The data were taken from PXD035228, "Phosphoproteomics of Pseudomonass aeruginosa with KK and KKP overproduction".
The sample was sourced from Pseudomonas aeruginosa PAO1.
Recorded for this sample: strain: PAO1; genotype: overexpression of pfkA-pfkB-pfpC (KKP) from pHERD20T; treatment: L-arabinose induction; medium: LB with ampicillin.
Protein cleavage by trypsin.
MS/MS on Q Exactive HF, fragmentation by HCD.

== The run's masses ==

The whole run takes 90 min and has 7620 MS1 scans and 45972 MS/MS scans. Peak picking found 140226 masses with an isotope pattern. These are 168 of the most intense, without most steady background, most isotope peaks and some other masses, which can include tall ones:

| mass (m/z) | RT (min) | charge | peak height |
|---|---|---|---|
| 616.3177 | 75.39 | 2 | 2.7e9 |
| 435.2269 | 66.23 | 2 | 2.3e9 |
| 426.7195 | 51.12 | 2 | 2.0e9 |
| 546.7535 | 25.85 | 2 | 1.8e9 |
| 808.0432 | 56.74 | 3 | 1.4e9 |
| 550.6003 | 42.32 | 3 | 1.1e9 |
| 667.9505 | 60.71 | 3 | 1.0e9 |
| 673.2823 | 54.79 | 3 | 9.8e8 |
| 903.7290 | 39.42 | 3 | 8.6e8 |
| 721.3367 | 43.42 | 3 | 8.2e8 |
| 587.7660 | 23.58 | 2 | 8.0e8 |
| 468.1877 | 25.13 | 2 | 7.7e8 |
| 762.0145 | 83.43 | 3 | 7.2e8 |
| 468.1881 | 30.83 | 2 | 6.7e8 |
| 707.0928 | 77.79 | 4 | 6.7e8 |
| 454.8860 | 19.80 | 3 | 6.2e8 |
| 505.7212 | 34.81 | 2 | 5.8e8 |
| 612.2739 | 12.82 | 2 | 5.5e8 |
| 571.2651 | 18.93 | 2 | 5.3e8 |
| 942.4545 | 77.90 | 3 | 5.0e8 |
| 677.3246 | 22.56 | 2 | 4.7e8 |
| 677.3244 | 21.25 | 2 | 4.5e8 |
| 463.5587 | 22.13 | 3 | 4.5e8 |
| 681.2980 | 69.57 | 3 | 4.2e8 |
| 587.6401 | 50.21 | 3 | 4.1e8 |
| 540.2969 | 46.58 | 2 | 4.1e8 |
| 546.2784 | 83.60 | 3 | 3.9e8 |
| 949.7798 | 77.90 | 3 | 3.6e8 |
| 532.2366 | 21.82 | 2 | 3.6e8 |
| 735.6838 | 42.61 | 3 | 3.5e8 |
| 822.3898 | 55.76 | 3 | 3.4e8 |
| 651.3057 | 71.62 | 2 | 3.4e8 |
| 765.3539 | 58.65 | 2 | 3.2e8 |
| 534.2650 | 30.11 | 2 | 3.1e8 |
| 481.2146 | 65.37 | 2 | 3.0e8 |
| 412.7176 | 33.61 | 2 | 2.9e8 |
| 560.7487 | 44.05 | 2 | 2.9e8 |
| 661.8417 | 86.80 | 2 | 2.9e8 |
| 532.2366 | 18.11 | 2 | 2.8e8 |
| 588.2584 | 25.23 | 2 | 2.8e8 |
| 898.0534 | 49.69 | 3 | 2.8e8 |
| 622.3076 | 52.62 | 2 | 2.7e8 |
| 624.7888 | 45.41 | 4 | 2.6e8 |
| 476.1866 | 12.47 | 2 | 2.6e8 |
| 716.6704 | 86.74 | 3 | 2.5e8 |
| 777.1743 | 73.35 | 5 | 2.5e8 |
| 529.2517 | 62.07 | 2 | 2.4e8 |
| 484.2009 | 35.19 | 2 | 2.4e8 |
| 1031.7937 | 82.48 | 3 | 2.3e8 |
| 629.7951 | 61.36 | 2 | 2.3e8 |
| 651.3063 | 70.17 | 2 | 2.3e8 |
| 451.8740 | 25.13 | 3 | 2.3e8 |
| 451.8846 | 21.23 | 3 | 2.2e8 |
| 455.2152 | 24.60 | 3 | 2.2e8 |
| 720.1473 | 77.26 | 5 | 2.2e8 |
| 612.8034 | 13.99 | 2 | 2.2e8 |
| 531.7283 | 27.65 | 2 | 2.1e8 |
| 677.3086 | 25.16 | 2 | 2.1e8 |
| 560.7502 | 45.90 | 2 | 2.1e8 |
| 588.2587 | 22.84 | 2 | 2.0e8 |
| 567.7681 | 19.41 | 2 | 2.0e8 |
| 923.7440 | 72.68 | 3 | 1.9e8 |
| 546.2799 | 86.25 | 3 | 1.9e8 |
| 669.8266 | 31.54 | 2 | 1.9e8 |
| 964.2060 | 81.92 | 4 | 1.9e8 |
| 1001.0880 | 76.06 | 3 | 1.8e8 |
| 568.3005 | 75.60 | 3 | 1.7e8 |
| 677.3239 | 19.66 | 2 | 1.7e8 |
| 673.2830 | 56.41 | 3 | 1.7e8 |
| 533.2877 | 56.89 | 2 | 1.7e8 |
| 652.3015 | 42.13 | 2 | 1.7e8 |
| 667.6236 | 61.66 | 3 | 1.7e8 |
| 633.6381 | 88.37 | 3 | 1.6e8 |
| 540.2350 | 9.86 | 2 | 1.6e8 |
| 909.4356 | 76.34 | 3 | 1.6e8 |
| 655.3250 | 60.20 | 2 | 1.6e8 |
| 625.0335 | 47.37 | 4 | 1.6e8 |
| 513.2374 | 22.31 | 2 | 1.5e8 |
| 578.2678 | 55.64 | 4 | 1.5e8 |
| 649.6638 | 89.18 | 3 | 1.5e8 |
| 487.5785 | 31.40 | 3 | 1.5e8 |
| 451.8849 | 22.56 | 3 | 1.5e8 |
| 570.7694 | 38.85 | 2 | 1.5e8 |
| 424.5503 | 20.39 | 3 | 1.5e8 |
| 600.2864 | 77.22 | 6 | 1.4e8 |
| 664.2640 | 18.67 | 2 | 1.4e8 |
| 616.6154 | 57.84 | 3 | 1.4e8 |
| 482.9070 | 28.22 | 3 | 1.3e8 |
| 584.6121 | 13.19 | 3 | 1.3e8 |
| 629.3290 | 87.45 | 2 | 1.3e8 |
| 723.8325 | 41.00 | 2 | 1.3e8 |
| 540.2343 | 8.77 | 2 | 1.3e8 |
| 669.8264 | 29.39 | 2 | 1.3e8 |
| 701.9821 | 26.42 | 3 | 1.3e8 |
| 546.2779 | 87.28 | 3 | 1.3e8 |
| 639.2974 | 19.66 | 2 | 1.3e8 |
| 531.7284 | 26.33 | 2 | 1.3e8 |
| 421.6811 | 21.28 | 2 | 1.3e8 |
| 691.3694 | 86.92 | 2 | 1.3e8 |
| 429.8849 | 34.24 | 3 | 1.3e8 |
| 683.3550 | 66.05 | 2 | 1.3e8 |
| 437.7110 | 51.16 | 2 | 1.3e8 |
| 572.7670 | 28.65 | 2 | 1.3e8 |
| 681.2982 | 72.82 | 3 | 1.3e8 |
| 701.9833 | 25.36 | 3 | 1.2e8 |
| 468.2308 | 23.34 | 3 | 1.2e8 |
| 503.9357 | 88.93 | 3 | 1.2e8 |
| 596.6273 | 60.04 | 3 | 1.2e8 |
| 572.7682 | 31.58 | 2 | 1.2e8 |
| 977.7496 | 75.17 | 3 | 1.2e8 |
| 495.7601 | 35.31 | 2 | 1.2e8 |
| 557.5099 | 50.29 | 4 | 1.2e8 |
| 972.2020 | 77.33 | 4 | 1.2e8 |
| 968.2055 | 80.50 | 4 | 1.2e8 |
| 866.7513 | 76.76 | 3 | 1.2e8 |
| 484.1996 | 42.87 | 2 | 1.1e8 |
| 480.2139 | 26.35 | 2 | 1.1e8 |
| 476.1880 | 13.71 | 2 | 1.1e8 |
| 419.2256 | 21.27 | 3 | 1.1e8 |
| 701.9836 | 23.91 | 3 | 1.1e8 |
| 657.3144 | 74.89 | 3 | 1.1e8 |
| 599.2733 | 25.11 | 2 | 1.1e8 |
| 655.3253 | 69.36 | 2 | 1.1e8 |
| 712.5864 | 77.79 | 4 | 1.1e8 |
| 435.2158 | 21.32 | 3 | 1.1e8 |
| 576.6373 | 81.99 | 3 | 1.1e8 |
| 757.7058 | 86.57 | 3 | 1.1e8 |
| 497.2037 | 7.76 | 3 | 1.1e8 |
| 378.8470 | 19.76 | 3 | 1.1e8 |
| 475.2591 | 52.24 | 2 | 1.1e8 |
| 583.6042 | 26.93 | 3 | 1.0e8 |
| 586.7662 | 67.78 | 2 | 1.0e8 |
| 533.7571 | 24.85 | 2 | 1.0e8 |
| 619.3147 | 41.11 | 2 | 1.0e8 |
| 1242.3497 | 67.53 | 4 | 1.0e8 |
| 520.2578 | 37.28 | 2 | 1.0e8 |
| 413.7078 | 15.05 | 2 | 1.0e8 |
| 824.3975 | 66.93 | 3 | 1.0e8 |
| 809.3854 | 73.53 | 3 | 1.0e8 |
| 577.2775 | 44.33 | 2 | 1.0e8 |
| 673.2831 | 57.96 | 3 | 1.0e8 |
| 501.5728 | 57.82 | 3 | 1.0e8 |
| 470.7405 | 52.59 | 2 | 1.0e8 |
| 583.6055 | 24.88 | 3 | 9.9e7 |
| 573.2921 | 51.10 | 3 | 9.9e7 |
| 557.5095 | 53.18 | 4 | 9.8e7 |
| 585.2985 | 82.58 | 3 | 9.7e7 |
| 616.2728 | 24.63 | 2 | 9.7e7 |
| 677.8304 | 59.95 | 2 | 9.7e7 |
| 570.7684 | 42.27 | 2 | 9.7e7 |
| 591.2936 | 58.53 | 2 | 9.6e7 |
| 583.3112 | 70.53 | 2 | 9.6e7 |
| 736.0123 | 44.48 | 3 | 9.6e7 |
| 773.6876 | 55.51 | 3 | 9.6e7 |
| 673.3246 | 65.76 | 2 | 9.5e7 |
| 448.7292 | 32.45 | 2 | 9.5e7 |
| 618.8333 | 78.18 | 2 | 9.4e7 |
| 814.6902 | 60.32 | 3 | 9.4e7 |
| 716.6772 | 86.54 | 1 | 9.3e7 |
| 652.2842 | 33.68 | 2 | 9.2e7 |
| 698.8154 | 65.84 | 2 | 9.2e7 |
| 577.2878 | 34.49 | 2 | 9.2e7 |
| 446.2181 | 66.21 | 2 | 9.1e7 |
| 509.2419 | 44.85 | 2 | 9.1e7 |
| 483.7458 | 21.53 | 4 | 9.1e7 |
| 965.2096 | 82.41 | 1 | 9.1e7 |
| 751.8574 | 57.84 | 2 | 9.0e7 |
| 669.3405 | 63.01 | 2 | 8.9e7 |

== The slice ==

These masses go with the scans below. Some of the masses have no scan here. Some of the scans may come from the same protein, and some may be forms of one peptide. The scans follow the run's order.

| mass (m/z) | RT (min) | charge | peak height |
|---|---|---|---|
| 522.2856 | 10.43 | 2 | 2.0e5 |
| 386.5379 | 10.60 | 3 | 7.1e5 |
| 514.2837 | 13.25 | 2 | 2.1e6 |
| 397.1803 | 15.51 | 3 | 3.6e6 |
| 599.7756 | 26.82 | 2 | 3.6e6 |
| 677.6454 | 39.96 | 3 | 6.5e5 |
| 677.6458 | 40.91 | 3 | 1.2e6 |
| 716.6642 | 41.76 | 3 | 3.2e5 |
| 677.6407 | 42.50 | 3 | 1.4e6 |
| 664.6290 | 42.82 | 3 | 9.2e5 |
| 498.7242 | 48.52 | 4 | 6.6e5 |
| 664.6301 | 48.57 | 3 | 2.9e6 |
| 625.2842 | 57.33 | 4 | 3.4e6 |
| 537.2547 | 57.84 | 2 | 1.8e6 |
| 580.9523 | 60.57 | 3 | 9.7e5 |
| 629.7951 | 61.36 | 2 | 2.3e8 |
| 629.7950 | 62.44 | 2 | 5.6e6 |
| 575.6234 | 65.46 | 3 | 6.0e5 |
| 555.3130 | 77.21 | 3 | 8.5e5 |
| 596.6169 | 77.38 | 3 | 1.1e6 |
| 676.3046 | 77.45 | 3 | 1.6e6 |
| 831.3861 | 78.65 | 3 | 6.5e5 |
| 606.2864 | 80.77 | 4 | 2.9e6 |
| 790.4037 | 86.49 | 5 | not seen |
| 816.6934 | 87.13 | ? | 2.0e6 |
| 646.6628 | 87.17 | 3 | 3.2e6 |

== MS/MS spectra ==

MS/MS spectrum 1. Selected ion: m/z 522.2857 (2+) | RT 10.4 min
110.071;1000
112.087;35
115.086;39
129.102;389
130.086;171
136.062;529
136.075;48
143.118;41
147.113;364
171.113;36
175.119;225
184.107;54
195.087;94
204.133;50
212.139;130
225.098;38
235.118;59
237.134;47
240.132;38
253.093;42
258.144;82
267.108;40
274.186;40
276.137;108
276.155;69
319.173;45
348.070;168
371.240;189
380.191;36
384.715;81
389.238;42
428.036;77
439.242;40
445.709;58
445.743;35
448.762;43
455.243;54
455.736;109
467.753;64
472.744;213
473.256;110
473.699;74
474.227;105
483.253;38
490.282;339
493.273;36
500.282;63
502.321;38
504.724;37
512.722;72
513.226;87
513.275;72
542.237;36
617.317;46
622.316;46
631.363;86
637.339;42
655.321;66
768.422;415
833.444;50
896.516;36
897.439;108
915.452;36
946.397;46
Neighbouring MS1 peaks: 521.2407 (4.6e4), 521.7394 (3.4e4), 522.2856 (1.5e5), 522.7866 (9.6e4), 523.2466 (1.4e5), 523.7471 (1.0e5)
Fragment assignments: 147.113 is y1 +K, 276.155 is y2 +E, 389.238 is y3 +L, 502.321 is y4 +I, 631.363 is y5 +E, 896.516 is y7 +KH, 448.762 is y7^2+, 276.137 is b2 +M(+15.99)K, 542.237 is b4 +HE, 655.321 is b5 +I, 897.439 is b7 +LE, 129.102 is y1-18, 130.086 is y1-17, 258.144 is y2-18, 212.139 is b2-64, 833.444 is b7-64, 490.282 is parent-64^2+, 513.275 is parent-18^2+, 380.191 is internal HEI, 493.273 is internal HEIL, 110.071 is imm H
Ranking:
  M(+15.99)KHEILEK - 99%
Source protein: a variant or close relative of Cytochrome c oxidase, cbb3-type, CcoO subunit (ccoO1, Q9I3G4)

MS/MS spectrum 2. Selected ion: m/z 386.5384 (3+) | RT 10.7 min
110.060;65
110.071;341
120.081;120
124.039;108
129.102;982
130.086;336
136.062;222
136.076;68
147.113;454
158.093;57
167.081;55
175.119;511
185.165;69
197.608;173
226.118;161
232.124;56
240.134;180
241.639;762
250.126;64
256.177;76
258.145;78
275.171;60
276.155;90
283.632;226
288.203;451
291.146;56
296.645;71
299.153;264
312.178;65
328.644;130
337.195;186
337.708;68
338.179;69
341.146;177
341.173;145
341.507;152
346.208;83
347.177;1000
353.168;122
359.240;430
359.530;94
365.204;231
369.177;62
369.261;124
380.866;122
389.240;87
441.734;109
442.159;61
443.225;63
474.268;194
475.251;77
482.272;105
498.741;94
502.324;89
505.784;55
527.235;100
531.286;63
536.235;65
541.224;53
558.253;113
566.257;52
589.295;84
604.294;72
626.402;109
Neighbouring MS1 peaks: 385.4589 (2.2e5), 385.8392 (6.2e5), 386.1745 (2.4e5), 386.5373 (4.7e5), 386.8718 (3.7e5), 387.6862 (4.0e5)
Fragment assignments: 147.113 is y1 +K, 276.155 is y2 +E, 389.240 is y3 +L, 502.324 is y4 +I, 505.784 is y8^2+, 527.235 is b4, 328.644 is b5^2+ +E, 129.102 is y1-18, 130.086 is y1-17, 258.145 is y2-18, 365.204 is parent-64^3+, 380.866 is parent-17^3+, 110.071 is imm H
Ranking:
  M(+15.99)KNHEILEK - 99%
Source protein: Cytochrome c oxidase, cbb3-type, CcoO subunit (ccoO1, Q9I3G4)

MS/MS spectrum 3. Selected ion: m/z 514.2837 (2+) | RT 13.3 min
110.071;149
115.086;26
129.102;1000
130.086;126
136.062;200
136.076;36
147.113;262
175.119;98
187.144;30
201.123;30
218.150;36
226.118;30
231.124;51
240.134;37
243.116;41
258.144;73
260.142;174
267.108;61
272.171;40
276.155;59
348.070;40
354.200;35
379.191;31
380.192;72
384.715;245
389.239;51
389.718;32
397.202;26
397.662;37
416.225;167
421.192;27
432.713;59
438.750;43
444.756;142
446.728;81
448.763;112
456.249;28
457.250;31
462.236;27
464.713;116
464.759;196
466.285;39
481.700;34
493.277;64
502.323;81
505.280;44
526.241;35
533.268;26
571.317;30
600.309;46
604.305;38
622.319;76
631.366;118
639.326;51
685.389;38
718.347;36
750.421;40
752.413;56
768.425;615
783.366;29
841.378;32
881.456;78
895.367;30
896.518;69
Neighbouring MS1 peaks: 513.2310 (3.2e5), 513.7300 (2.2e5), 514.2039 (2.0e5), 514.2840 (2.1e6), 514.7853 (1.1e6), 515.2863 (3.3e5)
Compared with scan 1, this peptide measures about 16.00 Da lighter. Shared peaks include scan 1's y1, y2, y3, y4, y5, y7 and y7^2+. Shifted by that mass: that scan's b4 to 526.241, b5 to 639.326, b7 to 881.456.
Fragment assignments: 147.113 is y1 +K, 276.155 is y2 +E, 389.239 is y3 +L, 502.323 is y4 +I, 631.366 is y5 +E, 768.425 is y6 +H, 384.715 is y6^2+, 896.518 is y7 +K, 448.763 is y7^2+, 260.142 is b2 +MK, 397.202 is b3 +H, 526.241 is b4 +E, 639.326 is b5 +I, 752.413 is b6 +L, 881.456 is b7 +E, 129.102 is y1-18, 130.086 is y1-17, 258.144 is y2-18, 750.421 is y6-18, 243.116 is b2-17, 379.191 is b3-18, 432.713 is b7-17^2+, 505.280 is parent-18^2+, 267.108 is internal HE, 380.192 is internal HEI, 493.277 is internal HEIL, 110.071 is imm H
Ranking:
  MKHEILEK - 99%
Source protein: a variant or close relative of Cytochrome c oxidase, cbb3-type, CcoO subunit (ccoO1, Q9I3G4)

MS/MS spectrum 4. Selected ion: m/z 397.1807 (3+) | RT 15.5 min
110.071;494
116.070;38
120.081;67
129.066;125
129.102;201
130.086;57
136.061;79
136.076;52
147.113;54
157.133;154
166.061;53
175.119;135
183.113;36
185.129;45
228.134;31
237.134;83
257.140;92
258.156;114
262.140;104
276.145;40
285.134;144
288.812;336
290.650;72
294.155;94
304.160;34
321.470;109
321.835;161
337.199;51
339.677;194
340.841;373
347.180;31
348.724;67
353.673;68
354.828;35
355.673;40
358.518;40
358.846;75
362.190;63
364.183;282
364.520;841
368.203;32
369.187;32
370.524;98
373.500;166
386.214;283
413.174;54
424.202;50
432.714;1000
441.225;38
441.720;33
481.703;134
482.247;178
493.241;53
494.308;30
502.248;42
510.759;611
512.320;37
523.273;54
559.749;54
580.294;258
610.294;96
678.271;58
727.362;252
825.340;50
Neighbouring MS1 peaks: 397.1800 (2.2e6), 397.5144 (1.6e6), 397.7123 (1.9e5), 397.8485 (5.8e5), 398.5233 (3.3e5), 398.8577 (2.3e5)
Fragment assignments: 175.119 is y1 +R, 678.271 is y5, 825.340 is y6 +F, 413.174 is y6^2+, 481.703 is y7^2+ +H, 321.470 is y7^3+, 559.749 is y9^2+ +GV, 373.500 is y9^3+, 129.066 is b2 +AG, 228.134 is b3 +V, 353.673 is b7^2+, 258.156 is y2-98, 386.214 is y3-98, 523.273 is y4-98, 262.140 is y4-98^2+, 580.294 is y5-98, 290.650 is y5-98^2+, 727.362 is y6-98, 364.183 is y6-98^2+, 432.714 is y7-98^2+, 482.247 is y8-98^2+, 510.759 is y9-98^2+, 347.180 is b4-18, 364.520 is parent-98^3+, 237.134 is internal VH, 257.140 is internal HF-28, 285.134 is internal HF, 294.155 is internal GVH, 441.225 is internal GVHF, 110.071 is imm H, 120.081 is imm F
Ranking:
  AGVHFGHQT(+79.97)R - 99%
Source protein: Small ribosomal subunit protein uS2 (rpsB, O82850)

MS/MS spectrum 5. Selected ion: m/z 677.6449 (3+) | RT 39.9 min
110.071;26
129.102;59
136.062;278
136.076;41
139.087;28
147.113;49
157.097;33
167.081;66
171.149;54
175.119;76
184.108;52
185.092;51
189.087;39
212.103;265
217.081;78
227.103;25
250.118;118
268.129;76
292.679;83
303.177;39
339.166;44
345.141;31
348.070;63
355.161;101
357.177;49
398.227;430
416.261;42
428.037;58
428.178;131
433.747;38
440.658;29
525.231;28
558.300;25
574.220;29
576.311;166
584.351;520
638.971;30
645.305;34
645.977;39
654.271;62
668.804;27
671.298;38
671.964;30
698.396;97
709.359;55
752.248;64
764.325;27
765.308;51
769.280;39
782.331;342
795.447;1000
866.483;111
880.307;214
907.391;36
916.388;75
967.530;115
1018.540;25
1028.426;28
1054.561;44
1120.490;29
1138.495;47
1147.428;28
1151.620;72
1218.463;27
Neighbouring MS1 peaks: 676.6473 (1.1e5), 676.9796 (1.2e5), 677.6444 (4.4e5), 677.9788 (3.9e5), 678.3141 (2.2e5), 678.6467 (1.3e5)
Fragment assignments: 175.119 is y1 +R, 303.177 is y2 +Q, 416.261 is y3 +L, 584.351 is y5 +PA, 292.679 is y5^2+, 698.396 is y6 +N, 795.447 is y7 +P, 398.227 is y7^2+, 866.483 is y8 +A, 433.747 is y8^2+, 967.530 is y9 +T, 1054.561 is y10 +S, 1151.620 is y11 +P, 576.311 is y11^2+, 217.081 is b2 +SE, 345.141 is b3 +Q, 752.248 is b6 +T(+79.97)PE, 880.307 is b7 +Q, 428.178 is b4-98, 525.231 is b5-98, 654.271 is b6-98, 782.331 is b7-98, 1147.428 is b10-18, 1138.495 is b11-98, 1218.463 is b11-18, 189.087 is a2, 671.964 is parent-17^3+, 157.097 is internal PS-28, 167.081 is internal PS-18, 184.108 is internal PN-28, 185.092 is internal PS, 212.103 is internal PN, 227.103 is internal PE, 355.161 is internal PEQ, 357.177 is internal PSTA
Ranking:
  SEQT(+79.97)PEQPSTAPNPALQR - 99%
Source protein: AAA+ ATPase domain-containing protein (PA4322, Q9HW79)

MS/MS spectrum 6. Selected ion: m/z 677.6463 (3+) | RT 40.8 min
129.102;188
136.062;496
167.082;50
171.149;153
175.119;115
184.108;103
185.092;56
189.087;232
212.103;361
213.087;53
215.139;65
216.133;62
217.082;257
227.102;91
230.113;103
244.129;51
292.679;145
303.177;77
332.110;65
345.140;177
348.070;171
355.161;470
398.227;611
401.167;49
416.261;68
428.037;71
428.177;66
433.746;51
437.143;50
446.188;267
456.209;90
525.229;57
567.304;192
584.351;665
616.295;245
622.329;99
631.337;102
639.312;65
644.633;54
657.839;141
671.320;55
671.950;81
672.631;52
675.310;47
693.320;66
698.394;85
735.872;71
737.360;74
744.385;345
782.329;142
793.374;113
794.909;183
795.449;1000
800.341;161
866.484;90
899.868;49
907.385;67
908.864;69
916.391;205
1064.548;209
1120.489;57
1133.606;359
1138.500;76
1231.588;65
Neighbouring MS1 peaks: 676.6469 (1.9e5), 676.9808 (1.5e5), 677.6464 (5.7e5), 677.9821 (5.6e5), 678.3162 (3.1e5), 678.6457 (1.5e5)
Same precursor as scan 5. A modification may sit on another residue here, which would move the fragments between the two sites. The peaks in common include that scan's y3, y5, y5^2+, y6, y7, y7^2+, y8 and y8^2+.
Fragment assignments: 175.119 is y1 +R, 303.177 is y2 +Q, 416.261 is y3 +L, 584.351 is y5 +PA, 292.679 is y5^2+, 698.394 is y6 +N, 795.449 is y7 +P, 398.227 is y7^2+, 866.484 is y8 +A, 433.746 is y8^2+, 1231.588 is y11 +PS(+79.97)T, 616.295 is y11^2+, 793.374 is y14^2+ +PEQ, 217.082 is b2 +SE, 345.140 is b3 +Q, 446.188 is b4 +T, 800.341 is b7 +PEQ, 1133.606 is y11-98, 567.304 is y11-98^2+, 631.337 is y12-98^2+, 671.320 is y12-18^2+, 744.385 is y14-98^2+, 794.909 is y15-98^2+, 428.177 is b4-18, 525.229 is b5-18, 782.329 is b7-18, 1138.500 is b11-98, 189.087 is a2, 184.108 is internal PN-28, 212.103 is internal PN, 227.102 is internal PE, 230.113 is internal QT, 355.161 is internal PEQ, 437.143 is internal PS(+79.97)TA, 456.209 is internal EQTP
Ranking:
  SEQTPEQPS(+79.97)TAPNPALQR - 60%
  SEQTPEQPST(+79.97)APNPALQR - 40%
Too few site-determining ions to place the modification firmly.
Source protein: AAA+ ATPase domain-containing protein (PA4322, Q9HW79)

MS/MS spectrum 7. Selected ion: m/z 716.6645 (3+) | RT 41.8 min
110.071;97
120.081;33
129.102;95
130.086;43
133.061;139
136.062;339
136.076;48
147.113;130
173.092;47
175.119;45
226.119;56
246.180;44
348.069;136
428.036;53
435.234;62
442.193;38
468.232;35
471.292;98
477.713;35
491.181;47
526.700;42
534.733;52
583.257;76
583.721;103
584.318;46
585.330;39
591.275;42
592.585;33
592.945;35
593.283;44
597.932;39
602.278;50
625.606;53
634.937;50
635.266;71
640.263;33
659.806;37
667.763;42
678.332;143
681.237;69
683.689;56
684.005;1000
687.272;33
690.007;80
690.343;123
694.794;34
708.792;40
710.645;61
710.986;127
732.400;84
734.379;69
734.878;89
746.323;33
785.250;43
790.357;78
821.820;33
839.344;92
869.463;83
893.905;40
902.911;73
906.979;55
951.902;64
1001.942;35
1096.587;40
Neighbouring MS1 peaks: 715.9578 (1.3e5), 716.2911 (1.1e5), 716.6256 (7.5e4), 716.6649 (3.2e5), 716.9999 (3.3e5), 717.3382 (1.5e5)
Fragment assignments: 147.113 is y1 +K, 246.180 is y2 +V, 471.292 is y4 +PQ, 585.330 is y5 +N, 732.400 is y6 +F, 869.463 is y7 +H, 435.234 is y7^2+, 1096.587 is y9 +NL, 584.318 is y10^2+ +A, 734.379 is y12^2+ +YH, 681.237 is b5, 491.181 is b7^2+ +YH, 526.700 is b8^2+ +A, 583.721 is b9^2+ +N, 640.263 is b10^2+ +L, 708.792 is b11^2+ +H, 839.344 is b13^2+ +FN, 951.902 is b15^2+ +PQ, 129.102 is y1-18, 130.086 is y1-17, 468.232 is b4-98, 583.257 is b5-98, 746.323 is b6-98, 442.193 is b7-98^2+, 477.713 is b8-98^2+, 534.733 is b9-98^2+, 591.275 is b10-98^2+, 659.806 is b11-98^2+, 790.357 is b13-98^2+, 902.911 is b15-98^2+, 684.005 is parent-98^3+, 710.986 is parent-17^3+, 226.119 is internal PQ, 110.071 is imm H, 120.081 is imm F, 136.076 is imm Y, 734.878 is y12^2+ 13C
Ranking:
  RNQS(+79.97)DYHANLHFNPQVK - 99%
Source protein: Nucleoside-binding outer membrane protein (PA0165, Q9I6W7)

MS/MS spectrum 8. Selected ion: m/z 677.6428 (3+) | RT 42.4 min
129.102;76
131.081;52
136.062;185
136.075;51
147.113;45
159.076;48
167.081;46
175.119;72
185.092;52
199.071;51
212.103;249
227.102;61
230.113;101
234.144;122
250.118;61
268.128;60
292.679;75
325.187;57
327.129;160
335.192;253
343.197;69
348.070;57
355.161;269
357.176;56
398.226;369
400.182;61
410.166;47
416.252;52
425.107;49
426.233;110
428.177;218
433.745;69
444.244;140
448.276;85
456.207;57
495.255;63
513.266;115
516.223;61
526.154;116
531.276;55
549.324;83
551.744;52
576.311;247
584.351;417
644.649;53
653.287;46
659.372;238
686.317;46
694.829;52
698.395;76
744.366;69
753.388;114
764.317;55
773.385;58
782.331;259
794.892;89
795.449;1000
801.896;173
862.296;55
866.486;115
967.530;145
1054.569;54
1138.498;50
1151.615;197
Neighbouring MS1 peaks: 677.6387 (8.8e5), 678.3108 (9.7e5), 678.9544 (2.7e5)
Same precursor as scan 5, but 3 min later. A modification may sit on another residue here, which would move the fragments between the two sites. Recurring here: that scan's y7, y7^2+, y8, y8^2+, y9, y10, y11 and y11^2+.
Fragment assignments: 175.119 is y1 +R, 584.351 is y5, 292.679 is y5^2+, 698.395 is y6 +N, 795.449 is y7 +P, 398.226 is y7^2+, 866.486 is y8 +A, 433.745 is y8^2+, 967.530 is y9 +T, 1054.569 is y10 +S, 1151.615 is y11 +P, 576.311 is y11^2+, 753.388 is y14^2+ +PEQ, 425.107 is b3 +S(+79.97)EQ, 526.154 is b4 +T, 199.071 is b2-98, 327.129 is b3-98, 428.177 is b4-98, 782.331 is b7-98, 862.296 is b7-18, 1138.498 is b11-98, 167.081 is internal PS-18, 185.092 is internal PS, 212.103 is internal PN, 227.102 is internal PE, 230.113 is internal QT, 355.161 is internal PEQ, 357.176 is internal PSTA, 456.207 is internal EQTP
Ranking:
  S(+79.97)EQTPEQPSTAPNPALQR - 95%
Source protein: AAA+ ATPase domain-containing protein (PA4322, Q9HW79)

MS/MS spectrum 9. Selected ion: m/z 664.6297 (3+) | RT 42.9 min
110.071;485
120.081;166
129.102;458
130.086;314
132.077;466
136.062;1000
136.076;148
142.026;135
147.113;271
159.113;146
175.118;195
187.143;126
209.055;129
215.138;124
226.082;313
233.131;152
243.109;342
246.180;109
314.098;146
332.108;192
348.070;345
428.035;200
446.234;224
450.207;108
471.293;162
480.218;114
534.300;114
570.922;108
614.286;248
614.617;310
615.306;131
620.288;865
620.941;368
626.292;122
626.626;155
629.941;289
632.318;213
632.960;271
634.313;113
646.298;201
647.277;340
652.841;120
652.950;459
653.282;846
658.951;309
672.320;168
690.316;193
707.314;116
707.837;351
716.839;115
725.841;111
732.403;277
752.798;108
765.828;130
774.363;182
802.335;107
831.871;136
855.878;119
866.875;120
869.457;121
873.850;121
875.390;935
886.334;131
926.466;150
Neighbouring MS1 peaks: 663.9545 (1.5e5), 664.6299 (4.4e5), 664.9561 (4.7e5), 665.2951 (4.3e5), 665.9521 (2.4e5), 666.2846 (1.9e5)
Against scan 7, the neutral mass is about 156.10 Da lighter. Recurring here: scan 7's y1, y2, y4, y6 and y7. Moved by the same mass, divided by the ion's charge: that scan's b15^2+ to 873.850 (b14^2+ here).
Fragment assignments: 147.113 is y1 +K, 246.180 is y2 +V, 471.293 is y4 +PQ, 732.403 is y6 +FN, 869.457 is y7 +H, 652.841 is y11^2+, 774.363 is y12^2+ +Y(+79.97), 831.871 is y13^2+ +D, 875.390 is y14^2+ +S, 243.109 is b2 +NQ, 873.850 is b14^2+, 129.102 is y1-18, 130.086 is y1-17, 866.875 is y14-17^2+, 226.082 is b2-17, 658.951 is parent-17^3+, 110.071 is imm H, 120.081 is imm F, 136.076 is imm Y
Ranking:
  NQSDY(+79.97)HANLHFNPQVK - 99%
Source protein: Nucleoside-binding outer membrane protein (PA0165, Q9I6W7)

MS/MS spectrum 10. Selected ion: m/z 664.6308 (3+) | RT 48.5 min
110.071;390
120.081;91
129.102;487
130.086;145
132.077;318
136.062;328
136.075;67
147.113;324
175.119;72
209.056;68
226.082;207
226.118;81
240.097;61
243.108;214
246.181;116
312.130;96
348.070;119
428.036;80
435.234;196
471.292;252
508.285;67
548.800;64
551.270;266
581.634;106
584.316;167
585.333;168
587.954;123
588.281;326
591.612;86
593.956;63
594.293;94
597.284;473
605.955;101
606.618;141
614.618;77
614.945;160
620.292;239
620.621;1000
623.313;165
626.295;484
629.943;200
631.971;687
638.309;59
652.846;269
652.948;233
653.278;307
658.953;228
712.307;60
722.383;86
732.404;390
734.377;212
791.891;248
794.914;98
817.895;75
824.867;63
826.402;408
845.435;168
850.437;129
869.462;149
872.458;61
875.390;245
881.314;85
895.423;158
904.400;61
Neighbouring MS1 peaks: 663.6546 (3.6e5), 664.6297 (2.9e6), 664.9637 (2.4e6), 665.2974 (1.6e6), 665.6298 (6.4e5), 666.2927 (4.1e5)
Same precursor as scan 9, but 6 min later. A modification may sit on another residue here, which would move the fragments between the two sites. Recurring here: scan 9's b2, y1, y2, y4, y6, y7, y11^2+ and y14^2+.
Fragment assignments: 147.113 is y1 +K, 246.181 is y2 +V, 471.292 is y4 +PQ, 585.333 is y5 +N, 732.404 is y6 +F, 869.462 is y7 +H, 435.234 is y7^2+, 548.800 is y9^2+ +NL, 584.316 is y10^2+ +A, 652.846 is y11^2+ +H, 734.377 is y12^2+ +Y, 791.891 is y13^2+ +D, 875.390 is y14^2+ +S(+79.97), 243.108 is b2 +NQ, 129.102 is y1-18, 130.086 is y1-17, 826.402 is y14-98^2+, 226.082 is b2-17, 312.130 is b3-98, 712.307 is b12-98^2+, 824.867 is b14-98^2+, 631.971 is parent-98^3+, 658.953 is parent-17^3+, 226.118 is internal PQ, 110.071 is imm H, 120.081 is imm F, 136.075 is imm Y
Ranking:
  NQS(+79.97)DYHANLHFNPQVK - 99%
Source protein: Nucleoside-binding outer membrane protein (PA0165, Q9I6W7)

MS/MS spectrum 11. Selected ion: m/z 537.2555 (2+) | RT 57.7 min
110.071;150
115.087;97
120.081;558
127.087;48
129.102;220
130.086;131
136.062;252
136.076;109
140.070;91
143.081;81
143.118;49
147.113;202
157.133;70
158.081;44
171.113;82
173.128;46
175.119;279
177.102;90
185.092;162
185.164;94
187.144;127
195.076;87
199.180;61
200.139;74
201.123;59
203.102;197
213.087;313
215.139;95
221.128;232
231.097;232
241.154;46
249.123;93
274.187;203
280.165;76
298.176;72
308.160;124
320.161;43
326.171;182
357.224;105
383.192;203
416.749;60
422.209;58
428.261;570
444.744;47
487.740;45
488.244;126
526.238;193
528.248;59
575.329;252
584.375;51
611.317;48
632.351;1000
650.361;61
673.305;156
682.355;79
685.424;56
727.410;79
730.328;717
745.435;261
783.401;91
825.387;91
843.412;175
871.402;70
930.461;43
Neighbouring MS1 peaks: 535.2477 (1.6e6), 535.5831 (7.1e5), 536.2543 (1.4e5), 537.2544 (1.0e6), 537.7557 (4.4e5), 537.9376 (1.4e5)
Fragment assignments: 175.119 is y1 +R, 274.187 is y2 +V, 526.238 is y4 +AT(+79.97), 673.305 is y5 +F, 730.328 is y6 +G, 843.412 is y7 +I, 422.209 is y7^2+, 231.097 is b2 +ET, 357.224 is y3-98, 428.261 is y4-98, 575.329 is y5-98, 632.351 is y6-98, 745.435 is y7-98, 213.087 is b2-18, 326.171 is b3-18, 383.192 is b4-18, 203.102 is a2, 528.248 is parent-18^2+, 143.118 is internal IG-28, 171.113 is internal IG, 187.144 is internal TI-28, 215.139 is internal TI, 120.081 is imm F
Ranking:
  ETIGFAT(+79.97)VR - 99%
Source protein: 4-hydroxy-tetrahydrodipicolinate reductase (dapB, P38103)

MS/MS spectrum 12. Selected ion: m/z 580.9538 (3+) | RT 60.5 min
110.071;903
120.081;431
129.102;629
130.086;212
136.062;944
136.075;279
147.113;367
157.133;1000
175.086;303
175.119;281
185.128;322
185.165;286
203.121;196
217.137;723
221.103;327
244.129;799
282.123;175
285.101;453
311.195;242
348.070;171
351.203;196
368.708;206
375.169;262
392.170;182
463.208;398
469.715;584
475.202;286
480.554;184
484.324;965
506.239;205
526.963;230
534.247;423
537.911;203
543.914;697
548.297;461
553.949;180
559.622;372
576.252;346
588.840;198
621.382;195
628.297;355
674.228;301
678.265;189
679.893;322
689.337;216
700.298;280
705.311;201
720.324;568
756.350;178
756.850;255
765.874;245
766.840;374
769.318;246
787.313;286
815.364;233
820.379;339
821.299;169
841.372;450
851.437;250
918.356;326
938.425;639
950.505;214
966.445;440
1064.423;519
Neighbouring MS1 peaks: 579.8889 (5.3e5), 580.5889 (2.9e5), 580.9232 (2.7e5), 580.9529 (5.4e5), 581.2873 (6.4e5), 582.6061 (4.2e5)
Fragment assignments: 175.119 is y1 +R, 484.324 is y4 +PVI, 621.382 is y5 +H, 311.195 is y5^2+, 368.708 is y6^2+ +D, 851.437 is y7 +D, 950.505 is y8 +V, 588.840 is y10^2+ +LI, 285.101 is b2 +M(+15.99)H, 678.265 is b5 +T(+79.97)VL, 679.893 is y12-98^2+, 221.103 is b2-64, 548.297 is parent-98^3+, 559.622 is parent-64^3+, 110.071 is imm H
Ranking:
  M(+15.99)HT(+79.97)VLIVDDHPVIR - 98%
Source protein: Two-component response regulator RocA1 (rocA1, Q9HX68)

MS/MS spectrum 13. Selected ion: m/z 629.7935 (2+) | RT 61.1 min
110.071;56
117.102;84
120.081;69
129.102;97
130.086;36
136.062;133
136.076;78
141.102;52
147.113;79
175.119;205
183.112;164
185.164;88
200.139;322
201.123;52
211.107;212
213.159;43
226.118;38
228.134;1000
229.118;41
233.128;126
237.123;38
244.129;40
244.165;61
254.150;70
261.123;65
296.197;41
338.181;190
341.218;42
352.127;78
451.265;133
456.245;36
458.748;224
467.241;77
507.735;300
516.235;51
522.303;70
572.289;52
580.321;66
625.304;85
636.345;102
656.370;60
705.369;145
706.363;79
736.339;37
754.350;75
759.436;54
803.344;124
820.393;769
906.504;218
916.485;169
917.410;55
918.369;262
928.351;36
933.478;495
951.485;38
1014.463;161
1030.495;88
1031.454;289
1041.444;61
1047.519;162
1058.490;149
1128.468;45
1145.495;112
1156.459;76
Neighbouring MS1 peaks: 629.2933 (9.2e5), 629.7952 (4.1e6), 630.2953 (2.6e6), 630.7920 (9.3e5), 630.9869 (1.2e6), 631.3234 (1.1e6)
Fragment assignments: 175.119 is y1 +R, 338.181 is y2 +Y, 451.265 is y3 +L, 522.303 is y4 +A, 636.345 is y5 +N, 803.344 is y6 +S(+79.97), 918.369 is y7 +D, 1031.454 is y8 +I, 516.235 is y8^2+, 1145.495 is y9 +N, 228.134 is b2 +IN, 341.218 is b3 +I, 456.245 is b4 +D, 705.369 is y6-98, 820.393 is y7-98, 933.478 is y8-98, 467.241 is y8-98^2+, 1047.519 is y9-98, 1128.468 is y9-17, 211.107 is b2-17, 200.139 is a2, 201.123 is internal ID-28, 229.118 is internal ID, 136.076 is imm Y
Ranking:
  INIDS(+79.97)NALYR - 99%
Source protein: Succinate--CoA ligase [ADP-forming] subunit beta (sucC, P53593)

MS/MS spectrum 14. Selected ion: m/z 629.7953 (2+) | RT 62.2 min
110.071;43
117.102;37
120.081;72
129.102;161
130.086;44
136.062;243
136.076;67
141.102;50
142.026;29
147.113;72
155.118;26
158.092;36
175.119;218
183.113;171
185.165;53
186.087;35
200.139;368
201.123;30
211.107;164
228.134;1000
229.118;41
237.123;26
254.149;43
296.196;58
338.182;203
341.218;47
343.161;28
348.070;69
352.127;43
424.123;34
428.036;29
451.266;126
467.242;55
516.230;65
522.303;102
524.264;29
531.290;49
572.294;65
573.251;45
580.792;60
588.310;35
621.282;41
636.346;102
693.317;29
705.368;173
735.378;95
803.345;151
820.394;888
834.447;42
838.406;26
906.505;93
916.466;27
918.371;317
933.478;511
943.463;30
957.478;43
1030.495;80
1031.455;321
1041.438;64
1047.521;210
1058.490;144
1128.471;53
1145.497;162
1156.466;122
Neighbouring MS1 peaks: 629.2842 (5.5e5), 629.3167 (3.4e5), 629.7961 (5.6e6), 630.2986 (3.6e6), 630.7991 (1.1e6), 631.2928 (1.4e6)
Same precursor as scan 13. The peaks in common include that scan's y3, y4, y5, y6, y7, y8, y8^2+ and y9.
Fragment assignments: 175.119 is y1 +R, 338.182 is y2 +Y, 451.266 is y3 +L, 522.303 is y4 +A, 636.346 is y5 +N, 803.345 is y6 +S(+79.97), 918.371 is y7 +D, 1031.455 is y8 +I, 516.230 is y8^2+, 1145.497 is y9 +N, 573.251 is y9^2+, 228.134 is b2 +IN, 341.218 is b3 +I, 158.092 is y1-17, 705.368 is y6-98, 820.394 is y7-98, 933.478 is y8-98, 467.242 is y8-98^2+, 1047.521 is y9-98, 1128.471 is y9-17, 524.264 is y9-98^2+, 211.107 is b2-17, 200.139 is a2, 621.282 is parent-17^2+, 186.087 is internal NA, 201.123 is internal ID-28, 229.118 is internal ID, 343.161 is internal NID, 136.076 is imm Y
Ranking:
  INIDS(+79.97)NALYR - 99%
Source protein: Succinate--CoA ligase [ADP-forming] subunit beta (sucC, P53593)

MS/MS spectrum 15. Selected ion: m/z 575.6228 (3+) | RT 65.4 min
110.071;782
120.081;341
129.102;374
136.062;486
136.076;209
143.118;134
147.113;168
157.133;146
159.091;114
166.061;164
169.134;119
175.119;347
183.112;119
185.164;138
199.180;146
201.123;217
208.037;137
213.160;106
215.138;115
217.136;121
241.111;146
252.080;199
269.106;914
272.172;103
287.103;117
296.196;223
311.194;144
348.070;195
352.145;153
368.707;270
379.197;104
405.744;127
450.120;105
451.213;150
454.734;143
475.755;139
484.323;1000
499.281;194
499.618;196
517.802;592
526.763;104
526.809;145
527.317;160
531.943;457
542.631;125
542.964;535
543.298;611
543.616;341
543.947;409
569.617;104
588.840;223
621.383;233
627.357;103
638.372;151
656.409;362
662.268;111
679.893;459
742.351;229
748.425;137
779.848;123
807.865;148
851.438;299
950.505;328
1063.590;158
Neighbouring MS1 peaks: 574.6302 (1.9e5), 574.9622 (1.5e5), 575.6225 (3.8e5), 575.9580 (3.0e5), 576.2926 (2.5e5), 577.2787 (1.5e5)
Relative to scan 12, this peptide measures about 15.99 Da lighter. Shared peaks include scan 12's y1, y4, y5, y5^2+, y6^2+, y7, y8 and y10^2+. Moved by the same mass: scan 12's b2 to 269.106, b5 to 662.268.
Fragment assignments: 175.119 is y1 +R, 484.323 is y4 +PVI, 621.383 is y5 +H, 311.194 is y5^2+, 368.707 is y6^2+ +D, 851.438 is y7 +D, 950.505 is y8 +V, 475.755 is y8^2+, 1063.590 is y9 +I, 588.840 is y10^2+ +L, 638.372 is y11^2+ +V, 531.943 is y13^3+ +HT(+79.97), 269.106 is b2 +MH, 450.120 is b3 +T(+79.97), 662.268 is b5 +VL, 679.893 is y12-98^2+, 748.425 is y13-98^2+, 352.145 is b3-98, 451.213 is b4-98, 241.111 is a2, 542.964 is parent-98^3+, 569.617 is parent-18^3+, 185.164 is internal VL-28, 213.160 is internal VL, 110.071 is imm H, 543.298 is parent-98^3+ 13C
Ranking:
  MHT(+79.97)VLIVDDHPVIR - 99%
Source protein: Two-component response regulator RocA1 (rocA1, Q9HX68)

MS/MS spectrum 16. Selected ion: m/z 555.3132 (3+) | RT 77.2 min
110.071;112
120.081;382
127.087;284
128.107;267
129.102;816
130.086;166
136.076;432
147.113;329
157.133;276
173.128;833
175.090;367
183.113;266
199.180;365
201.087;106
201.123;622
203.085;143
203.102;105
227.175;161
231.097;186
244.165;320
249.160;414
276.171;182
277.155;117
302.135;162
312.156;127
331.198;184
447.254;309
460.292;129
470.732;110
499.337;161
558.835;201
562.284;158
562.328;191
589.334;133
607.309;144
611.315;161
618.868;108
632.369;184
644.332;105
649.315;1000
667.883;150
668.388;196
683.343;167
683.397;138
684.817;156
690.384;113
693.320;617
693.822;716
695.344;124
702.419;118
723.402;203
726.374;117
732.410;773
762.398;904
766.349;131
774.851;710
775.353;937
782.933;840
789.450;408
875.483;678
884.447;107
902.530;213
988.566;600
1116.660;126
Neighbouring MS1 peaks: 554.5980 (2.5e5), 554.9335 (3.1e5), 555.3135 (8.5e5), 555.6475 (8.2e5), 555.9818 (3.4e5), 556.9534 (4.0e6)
Fragment assignments: 147.113 is y1 +K, 447.254 is y4 +SNV, 562.284 is y5 +D, 649.315 is y6 +S, 762.398 is y7 +L, 875.483 is y8 +I, 988.566 is y9 +I, 1116.660 is y10 +K, 558.835 is y10^2+, 632.369 is y11^2+ +F, 667.883 is y12^2+ +A, 732.410 is y13^2+ +E, 782.933 is y14^2+ +T, 201.123 is b2 +VT, 789.450 is b7, 902.530 is b8 +I, 129.102 is y1-18, 130.086 is y1-17, 723.402 is y13-18^2+, 183.113 is b2-18, 312.156 is b3-18, 173.128 is a2, 199.180 is internal II-28, 201.087 is internal EA, 203.102 is internal TE-28, 227.175 is internal II, 231.097 is internal TE, 276.171 is internal FK, 302.135 is internal TEA, 460.292 is internal AFKI, 120.081 is imm F, 668.388 is y12^2+ 13C
Ranking:
  VTEAFKIILSDSNVK - 99%
Source protein: Succinate--CoA ligase [ADP-forming] subunit beta (sucC, P53593)

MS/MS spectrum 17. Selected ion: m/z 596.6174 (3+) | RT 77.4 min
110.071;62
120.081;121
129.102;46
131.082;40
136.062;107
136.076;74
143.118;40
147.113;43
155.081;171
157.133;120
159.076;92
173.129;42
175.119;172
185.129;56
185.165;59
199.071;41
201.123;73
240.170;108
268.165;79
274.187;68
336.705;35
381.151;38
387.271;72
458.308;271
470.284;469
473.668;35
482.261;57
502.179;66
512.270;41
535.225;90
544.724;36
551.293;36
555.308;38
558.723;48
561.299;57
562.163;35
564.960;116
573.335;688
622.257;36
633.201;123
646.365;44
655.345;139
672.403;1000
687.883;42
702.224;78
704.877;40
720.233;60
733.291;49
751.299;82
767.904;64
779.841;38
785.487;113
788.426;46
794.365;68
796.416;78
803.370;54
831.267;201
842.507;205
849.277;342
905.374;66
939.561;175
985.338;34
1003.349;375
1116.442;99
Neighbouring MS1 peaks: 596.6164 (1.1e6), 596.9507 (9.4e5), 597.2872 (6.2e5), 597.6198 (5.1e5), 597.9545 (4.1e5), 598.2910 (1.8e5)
Fragment assignments: 175.119 is y1 +R, 274.187 is y2 +V, 387.271 is y3 +L, 458.308 is y4 +A, 573.335 is y5 +D, 672.403 is y6 +V, 336.705 is y6^2+, 785.487 is y7 +I, 842.507 is y8 +G, 939.561 is y9 +P, 470.284 is y9^2+, 381.151 is b4, 562.163 is b5 +T(+79.97), 633.201 is b6 +A, 720.233 is b7 +S, 849.277 is b8 +E, 473.668 is b9^2+ +P, 1003.349 is b10 +G, 502.179 is b10^2+, 1116.442 is b11 +I, 558.723 is b11^2+, 535.225 is b6-98, 622.257 is b7-98, 702.224 is b7-18, 751.299 is b8-98, 831.267 is b8-18, 905.374 is b10-98, 985.338 is b10-18, 159.076 is a2, 155.081 is internal PG, 157.133 is internal AL-28, 185.129 is internal AL, 268.165 is internal PGI, 482.261 is internal PGIVD, 110.071 is imm H
Ranking:
  DAGHT(+79.97)ASEPGIVDALVR - 99%
Source protein: Proline iminopeptidase (PA5080, Q9HUA3)

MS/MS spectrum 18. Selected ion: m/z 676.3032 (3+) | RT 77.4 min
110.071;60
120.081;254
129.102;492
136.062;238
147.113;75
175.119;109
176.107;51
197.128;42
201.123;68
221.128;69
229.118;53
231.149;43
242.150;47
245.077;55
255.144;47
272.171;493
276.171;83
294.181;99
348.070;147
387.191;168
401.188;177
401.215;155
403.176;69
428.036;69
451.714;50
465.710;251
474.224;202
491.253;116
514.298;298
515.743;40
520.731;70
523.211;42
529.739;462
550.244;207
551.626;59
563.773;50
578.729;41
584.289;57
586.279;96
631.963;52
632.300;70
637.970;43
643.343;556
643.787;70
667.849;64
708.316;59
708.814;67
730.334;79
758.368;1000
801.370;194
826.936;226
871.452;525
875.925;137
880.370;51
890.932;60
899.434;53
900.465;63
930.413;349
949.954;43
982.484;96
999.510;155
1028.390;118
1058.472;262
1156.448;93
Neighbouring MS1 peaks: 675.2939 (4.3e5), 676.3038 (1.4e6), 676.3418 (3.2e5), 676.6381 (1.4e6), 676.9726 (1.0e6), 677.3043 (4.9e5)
Fragment assignments: 175.119 is y1 +R, 272.171 is y2 +P, 401.215 is y3 +E, 514.298 is y4 +L, 643.343 is y5 +E, 758.368 is y6 +D, 871.452 is y7 +L, 999.510 is y8 +Q, 403.176 is b3 +MDR, 550.244 is b4 +F, 1028.390 is b8, 1156.448 is b9 +Q, 578.729 is b9^2+, 255.144 is y2-17, 982.484 is y8-17, 491.253 is y8-18^2+, 899.434 is y15-98^2+, 730.334 is b6-98, 801.370 is b7-98, 401.188 is b7-98^2+, 930.413 is b8-98, 465.710 is b8-98^2+, 1058.472 is b9-98, 529.739 is b9-98^2+, 586.279 is b10-98^2+, 708.316 is b12-98^2+, 201.123 is internal LD-28, 229.118 is internal LD, 242.150 is internal QL, 245.077 is internal DE, 120.081 is imm F, 708.814 is b12-98^2+ 13C
Ranking:
  MDRFPT(+79.97)AEQLDELEPR - 99%
Source protein: ATP-dependent RNA helicase RhlE (rhlE, Q9I689)

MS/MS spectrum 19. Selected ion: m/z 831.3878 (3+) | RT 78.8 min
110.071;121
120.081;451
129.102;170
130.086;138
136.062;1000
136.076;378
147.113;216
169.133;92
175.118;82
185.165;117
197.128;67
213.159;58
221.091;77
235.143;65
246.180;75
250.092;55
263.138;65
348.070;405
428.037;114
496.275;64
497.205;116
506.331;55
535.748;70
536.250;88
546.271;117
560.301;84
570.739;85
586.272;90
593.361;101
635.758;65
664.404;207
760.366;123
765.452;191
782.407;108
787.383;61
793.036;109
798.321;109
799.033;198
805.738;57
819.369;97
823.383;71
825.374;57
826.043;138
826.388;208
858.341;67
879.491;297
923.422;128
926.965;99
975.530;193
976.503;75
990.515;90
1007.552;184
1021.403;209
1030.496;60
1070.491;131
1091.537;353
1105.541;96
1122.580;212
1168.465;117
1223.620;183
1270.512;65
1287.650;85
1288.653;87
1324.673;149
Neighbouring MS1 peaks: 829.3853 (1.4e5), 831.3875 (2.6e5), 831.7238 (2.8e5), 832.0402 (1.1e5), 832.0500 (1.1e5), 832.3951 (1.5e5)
Fragment assignments: 147.113 is y1 +K, 246.180 is y2 +V, 506.331 is y4 +FL, 593.361 is y5 +S, 664.404 is y6 +A, 765.452 is y7 +T, 879.491 is y8 +N, 1007.552 is y9 +Q, 1122.580 is y10 +D, 1223.620 is y11 +T, 1324.673 is y12 +T, 221.091 is b2 +YG, 858.341 is b7, 1021.403 is b8 +Y, 1168.465 is b9 +F, 129.102 is y1-18, 130.086 is y1-17, 990.515 is y9-17, 1105.541 is y10-17, 760.366 is b7-98, 923.422 is b8-98, 1070.491 is b9-98, 535.748 is b9-98^2+, 586.272 is b10-98^2+, 798.321 is b13-18^2+, 825.374 is parent-18^3+, 185.165 is internal LV-28, 213.159 is internal LV, 120.081 is imm F, 136.076 is imm Y, 536.250 is b9-98^2+ 13C
Ranking:
  YGVKDS(+79.97)QYFTTDQNTASFLVK - 99%
Source protein: Nucleoside-binding outer membrane protein (PA0165, Q9I6W7)

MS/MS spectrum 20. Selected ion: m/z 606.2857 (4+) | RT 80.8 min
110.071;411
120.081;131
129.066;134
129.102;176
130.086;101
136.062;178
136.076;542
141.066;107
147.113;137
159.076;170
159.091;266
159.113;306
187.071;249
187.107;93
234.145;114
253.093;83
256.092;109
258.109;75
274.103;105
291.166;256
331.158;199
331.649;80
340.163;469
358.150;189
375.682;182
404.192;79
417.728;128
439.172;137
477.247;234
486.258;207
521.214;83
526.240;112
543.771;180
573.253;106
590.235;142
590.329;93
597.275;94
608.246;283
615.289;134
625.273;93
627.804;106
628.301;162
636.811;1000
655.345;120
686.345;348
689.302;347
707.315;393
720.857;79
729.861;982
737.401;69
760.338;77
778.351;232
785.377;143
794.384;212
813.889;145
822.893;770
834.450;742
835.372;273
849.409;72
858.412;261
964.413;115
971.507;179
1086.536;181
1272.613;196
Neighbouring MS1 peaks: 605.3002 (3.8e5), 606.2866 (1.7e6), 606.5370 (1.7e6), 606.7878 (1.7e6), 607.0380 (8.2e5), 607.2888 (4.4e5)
Fragment assignments: 147.113 is y1 +K, 234.145 is y2 +S, 291.166 is y3 +G, 477.247 is y4 +W, 590.329 is y5 +L, 737.401 is y6 +F, 834.450 is y7 +P, 417.728 is y7^2+, 971.507 is y8 +H, 486.258 is y8^2+, 1086.536 is y9 +D, 543.771 is y9^2+, 1272.613 is y10 +W, 636.811 is y10^2+, 686.345 is y11^2+ +V, 729.861 is y12^2+ +S, 794.384 is y13^2+ +E, 822.893 is y14^2+ +G, 858.412 is y15^2+ +A, 358.150 is b3 +YGH, 521.214 is b4 +Y, 608.246 is b5 +S, 707.315 is b6 +V, 778.351 is b7 +A, 835.372 is b8 +G, 964.413 is b9 +E, 129.102 is y1-18, 130.086 is y1-17, 627.804 is y10-18^2+, 628.301 is y10-17^2+, 720.857 is y12-18^2+, 785.377 is y13-18^2+, 813.889 is y14-18^2+, 849.409 is y15-18^2+, 590.235 is b5-18, 689.302 is b6-18, 760.338 is b7-18, 129.066 is internal AG, 159.076 is internal GE-28, 159.113 is internal SV-28, 187.071 is internal GE, 187.107 is internal SV, 253.093 is internal DH, 256.092 is internal GES-18, 258.109 is internal AGE, 274.103 is internal GES, 439.172 is internal WDH, 110.071 is imm H, 120.081 is imm F, 136.076 is imm Y, 159.091 is imm W
Ranking:
  YGHYSVAGESVWDHPFLWGSK - 99%
Source protein: Cytochrome c oxidase, cbb3-type, CcoO subunit (ccoO1, Q9I3G4)

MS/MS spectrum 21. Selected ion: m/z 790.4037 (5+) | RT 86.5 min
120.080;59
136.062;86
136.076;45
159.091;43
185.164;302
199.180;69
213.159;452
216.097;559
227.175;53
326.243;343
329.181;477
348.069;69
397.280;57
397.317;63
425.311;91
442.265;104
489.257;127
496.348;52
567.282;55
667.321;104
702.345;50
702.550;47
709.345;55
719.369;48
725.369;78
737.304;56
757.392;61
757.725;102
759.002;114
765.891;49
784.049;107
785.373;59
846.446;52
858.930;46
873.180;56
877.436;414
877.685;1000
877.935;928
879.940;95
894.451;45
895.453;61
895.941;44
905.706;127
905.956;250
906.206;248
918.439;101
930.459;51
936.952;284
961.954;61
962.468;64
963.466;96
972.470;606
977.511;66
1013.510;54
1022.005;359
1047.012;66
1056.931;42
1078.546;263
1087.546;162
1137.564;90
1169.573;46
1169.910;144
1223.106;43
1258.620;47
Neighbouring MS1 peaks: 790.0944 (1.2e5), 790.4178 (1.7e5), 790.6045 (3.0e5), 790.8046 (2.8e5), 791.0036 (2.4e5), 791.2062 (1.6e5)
Fragment assignments: 709.345 is y13^2+, 765.891 is y14^2+ +L, 858.930 is y15^2+ +W, 894.451 is y16^2+ +A, 1087.546 is y20^2+, 725.369 is y20^3+, 1223.106 is y23^2+ +AAE, 1258.620 is y24^2+ +A, 1169.573 is y33^3+, 216.097 is b2 +SQ, 329.181 is b3 +I, 442.265 is b4 +L, 120.080 is imm F, 159.091 is imm W, 1169.910 is y33^3+ 13C
Ranking:
  SQILPSQDELLAHAAAEPAFAAWLQGHGPLQHSAETR - 90%
Source protein: Xylulose 5-phosphate/Fructose 6-phosphate phosphoketolase N-terminal domain-containing protein (PA3613, Q9HY13)

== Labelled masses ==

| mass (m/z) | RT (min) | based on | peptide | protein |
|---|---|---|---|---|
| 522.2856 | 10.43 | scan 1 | M(+15.99)KHEILEK | a variant or close relative of ccoO1 |
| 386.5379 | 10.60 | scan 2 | M(+15.99)KNHEILEK | ccoO1 |
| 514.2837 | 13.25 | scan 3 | MKHEILEK | a variant or close relative of ccoO1 |
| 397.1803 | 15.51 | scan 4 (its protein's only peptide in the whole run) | AGVHFGHQT(+79.97)R | rpsB (rests on one peptide) |
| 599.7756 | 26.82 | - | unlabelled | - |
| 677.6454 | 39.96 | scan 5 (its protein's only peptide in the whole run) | SEQT(+79.97)PEQPSTAPNPALQR | AAA+ ATPase domain-containing protein (Q9HW79) (rests on one peptide) |
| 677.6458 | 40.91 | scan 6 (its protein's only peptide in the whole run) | SEQTPEQPS(+79.97)TAPNPALQR (site uncertain) | AAA+ ATPase domain-containing protein (Q9HW79) (rests on one peptide) |
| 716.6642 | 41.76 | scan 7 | RNQS(+79.97)DYHANLHFNPQVK | Nucleoside-binding outer membrane protein (Q9I6W7) |
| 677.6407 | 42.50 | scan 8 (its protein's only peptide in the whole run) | S(+79.97)EQTPEQPSTAPNPALQR | AAA+ ATPase domain-containing protein (Q9HW79) (rests on one peptide) |
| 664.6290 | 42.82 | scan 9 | NQSDY(+79.97)HANLHFNPQVK | Nucleoside-binding outer membrane protein (Q9I6W7) |
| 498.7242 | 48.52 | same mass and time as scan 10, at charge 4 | NQS(+79.97)DYHANLHFNPQVK | Nucleoside-binding outer membrane protein (Q9I6W7) |
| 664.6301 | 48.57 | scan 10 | NQS(+79.97)DYHANLHFNPQVK | Nucleoside-binding outer membrane protein (Q9I6W7) |
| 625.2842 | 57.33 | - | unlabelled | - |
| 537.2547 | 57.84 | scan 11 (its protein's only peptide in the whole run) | ETIGFAT(+79.97)VR | dapB (rests on one peptide) |
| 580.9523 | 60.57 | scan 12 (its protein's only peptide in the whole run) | M(+15.99)HT(+79.97)VLIVDDHPVIR | rocA1 (rests on one peptide) |
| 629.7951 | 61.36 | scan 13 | INIDS(+79.97)NALYR | sucC |
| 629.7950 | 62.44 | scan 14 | INIDS(+79.97)NALYR | sucC |
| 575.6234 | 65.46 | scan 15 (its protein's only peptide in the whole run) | MHT(+79.97)VLIVDDHPVIR | rocA1 (rests on one peptide) |
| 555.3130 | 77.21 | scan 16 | VTEAFKIILSDSNVK | sucC |
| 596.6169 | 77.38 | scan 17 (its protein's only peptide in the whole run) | DAGHT(+79.97)ASEPGIVDALVR | Proline iminopeptidase (Q9HUA3) (rests on one peptide) |
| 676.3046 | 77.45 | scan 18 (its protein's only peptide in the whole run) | MDRFPT(+79.97)AEQLDELEPR | rhlE (rests on one peptide) |
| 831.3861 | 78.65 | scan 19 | YGVKDS(+79.97)QYFTTDQNTASFLVK | Nucleoside-binding outer membrane protein (Q9I6W7) |
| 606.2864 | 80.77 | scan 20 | YGHYSVAGESVWDHPFLWGSK | ccoO1 |
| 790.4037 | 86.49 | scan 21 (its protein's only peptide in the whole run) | SQILPSQDELLAHAAAEPAFAAWLQGHGPLQHSAETR | Xylulose 5-phosphate/Fructose 6-phosphate phosphoketolase N-terminal domain-containing protein (Q9HY13) (rests on one peptide) |
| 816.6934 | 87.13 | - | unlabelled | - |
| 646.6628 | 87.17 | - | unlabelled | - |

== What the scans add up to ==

- Scans 1, 2, 3 and 20: 3 peptides of Cytochrome c oxidase, cbb3-type, CcoO subunit (ccoO1, Q9I3G4) or of its close relatives.
- Scans 7, 9, 10 and 19: 3 peptides of Nucleoside-binding outer membrane protein (PA0165, Q9I6W7). These scans cover residues 212-228 and 255-275 of its 278 residues.
- Scans 13, 14 and 16: 2 peptides of Succinate--CoA ligase [ADP-forming] subunit beta (sucC, P53593). These scans cover residues 216-225 and 298-312 of its 388 residues.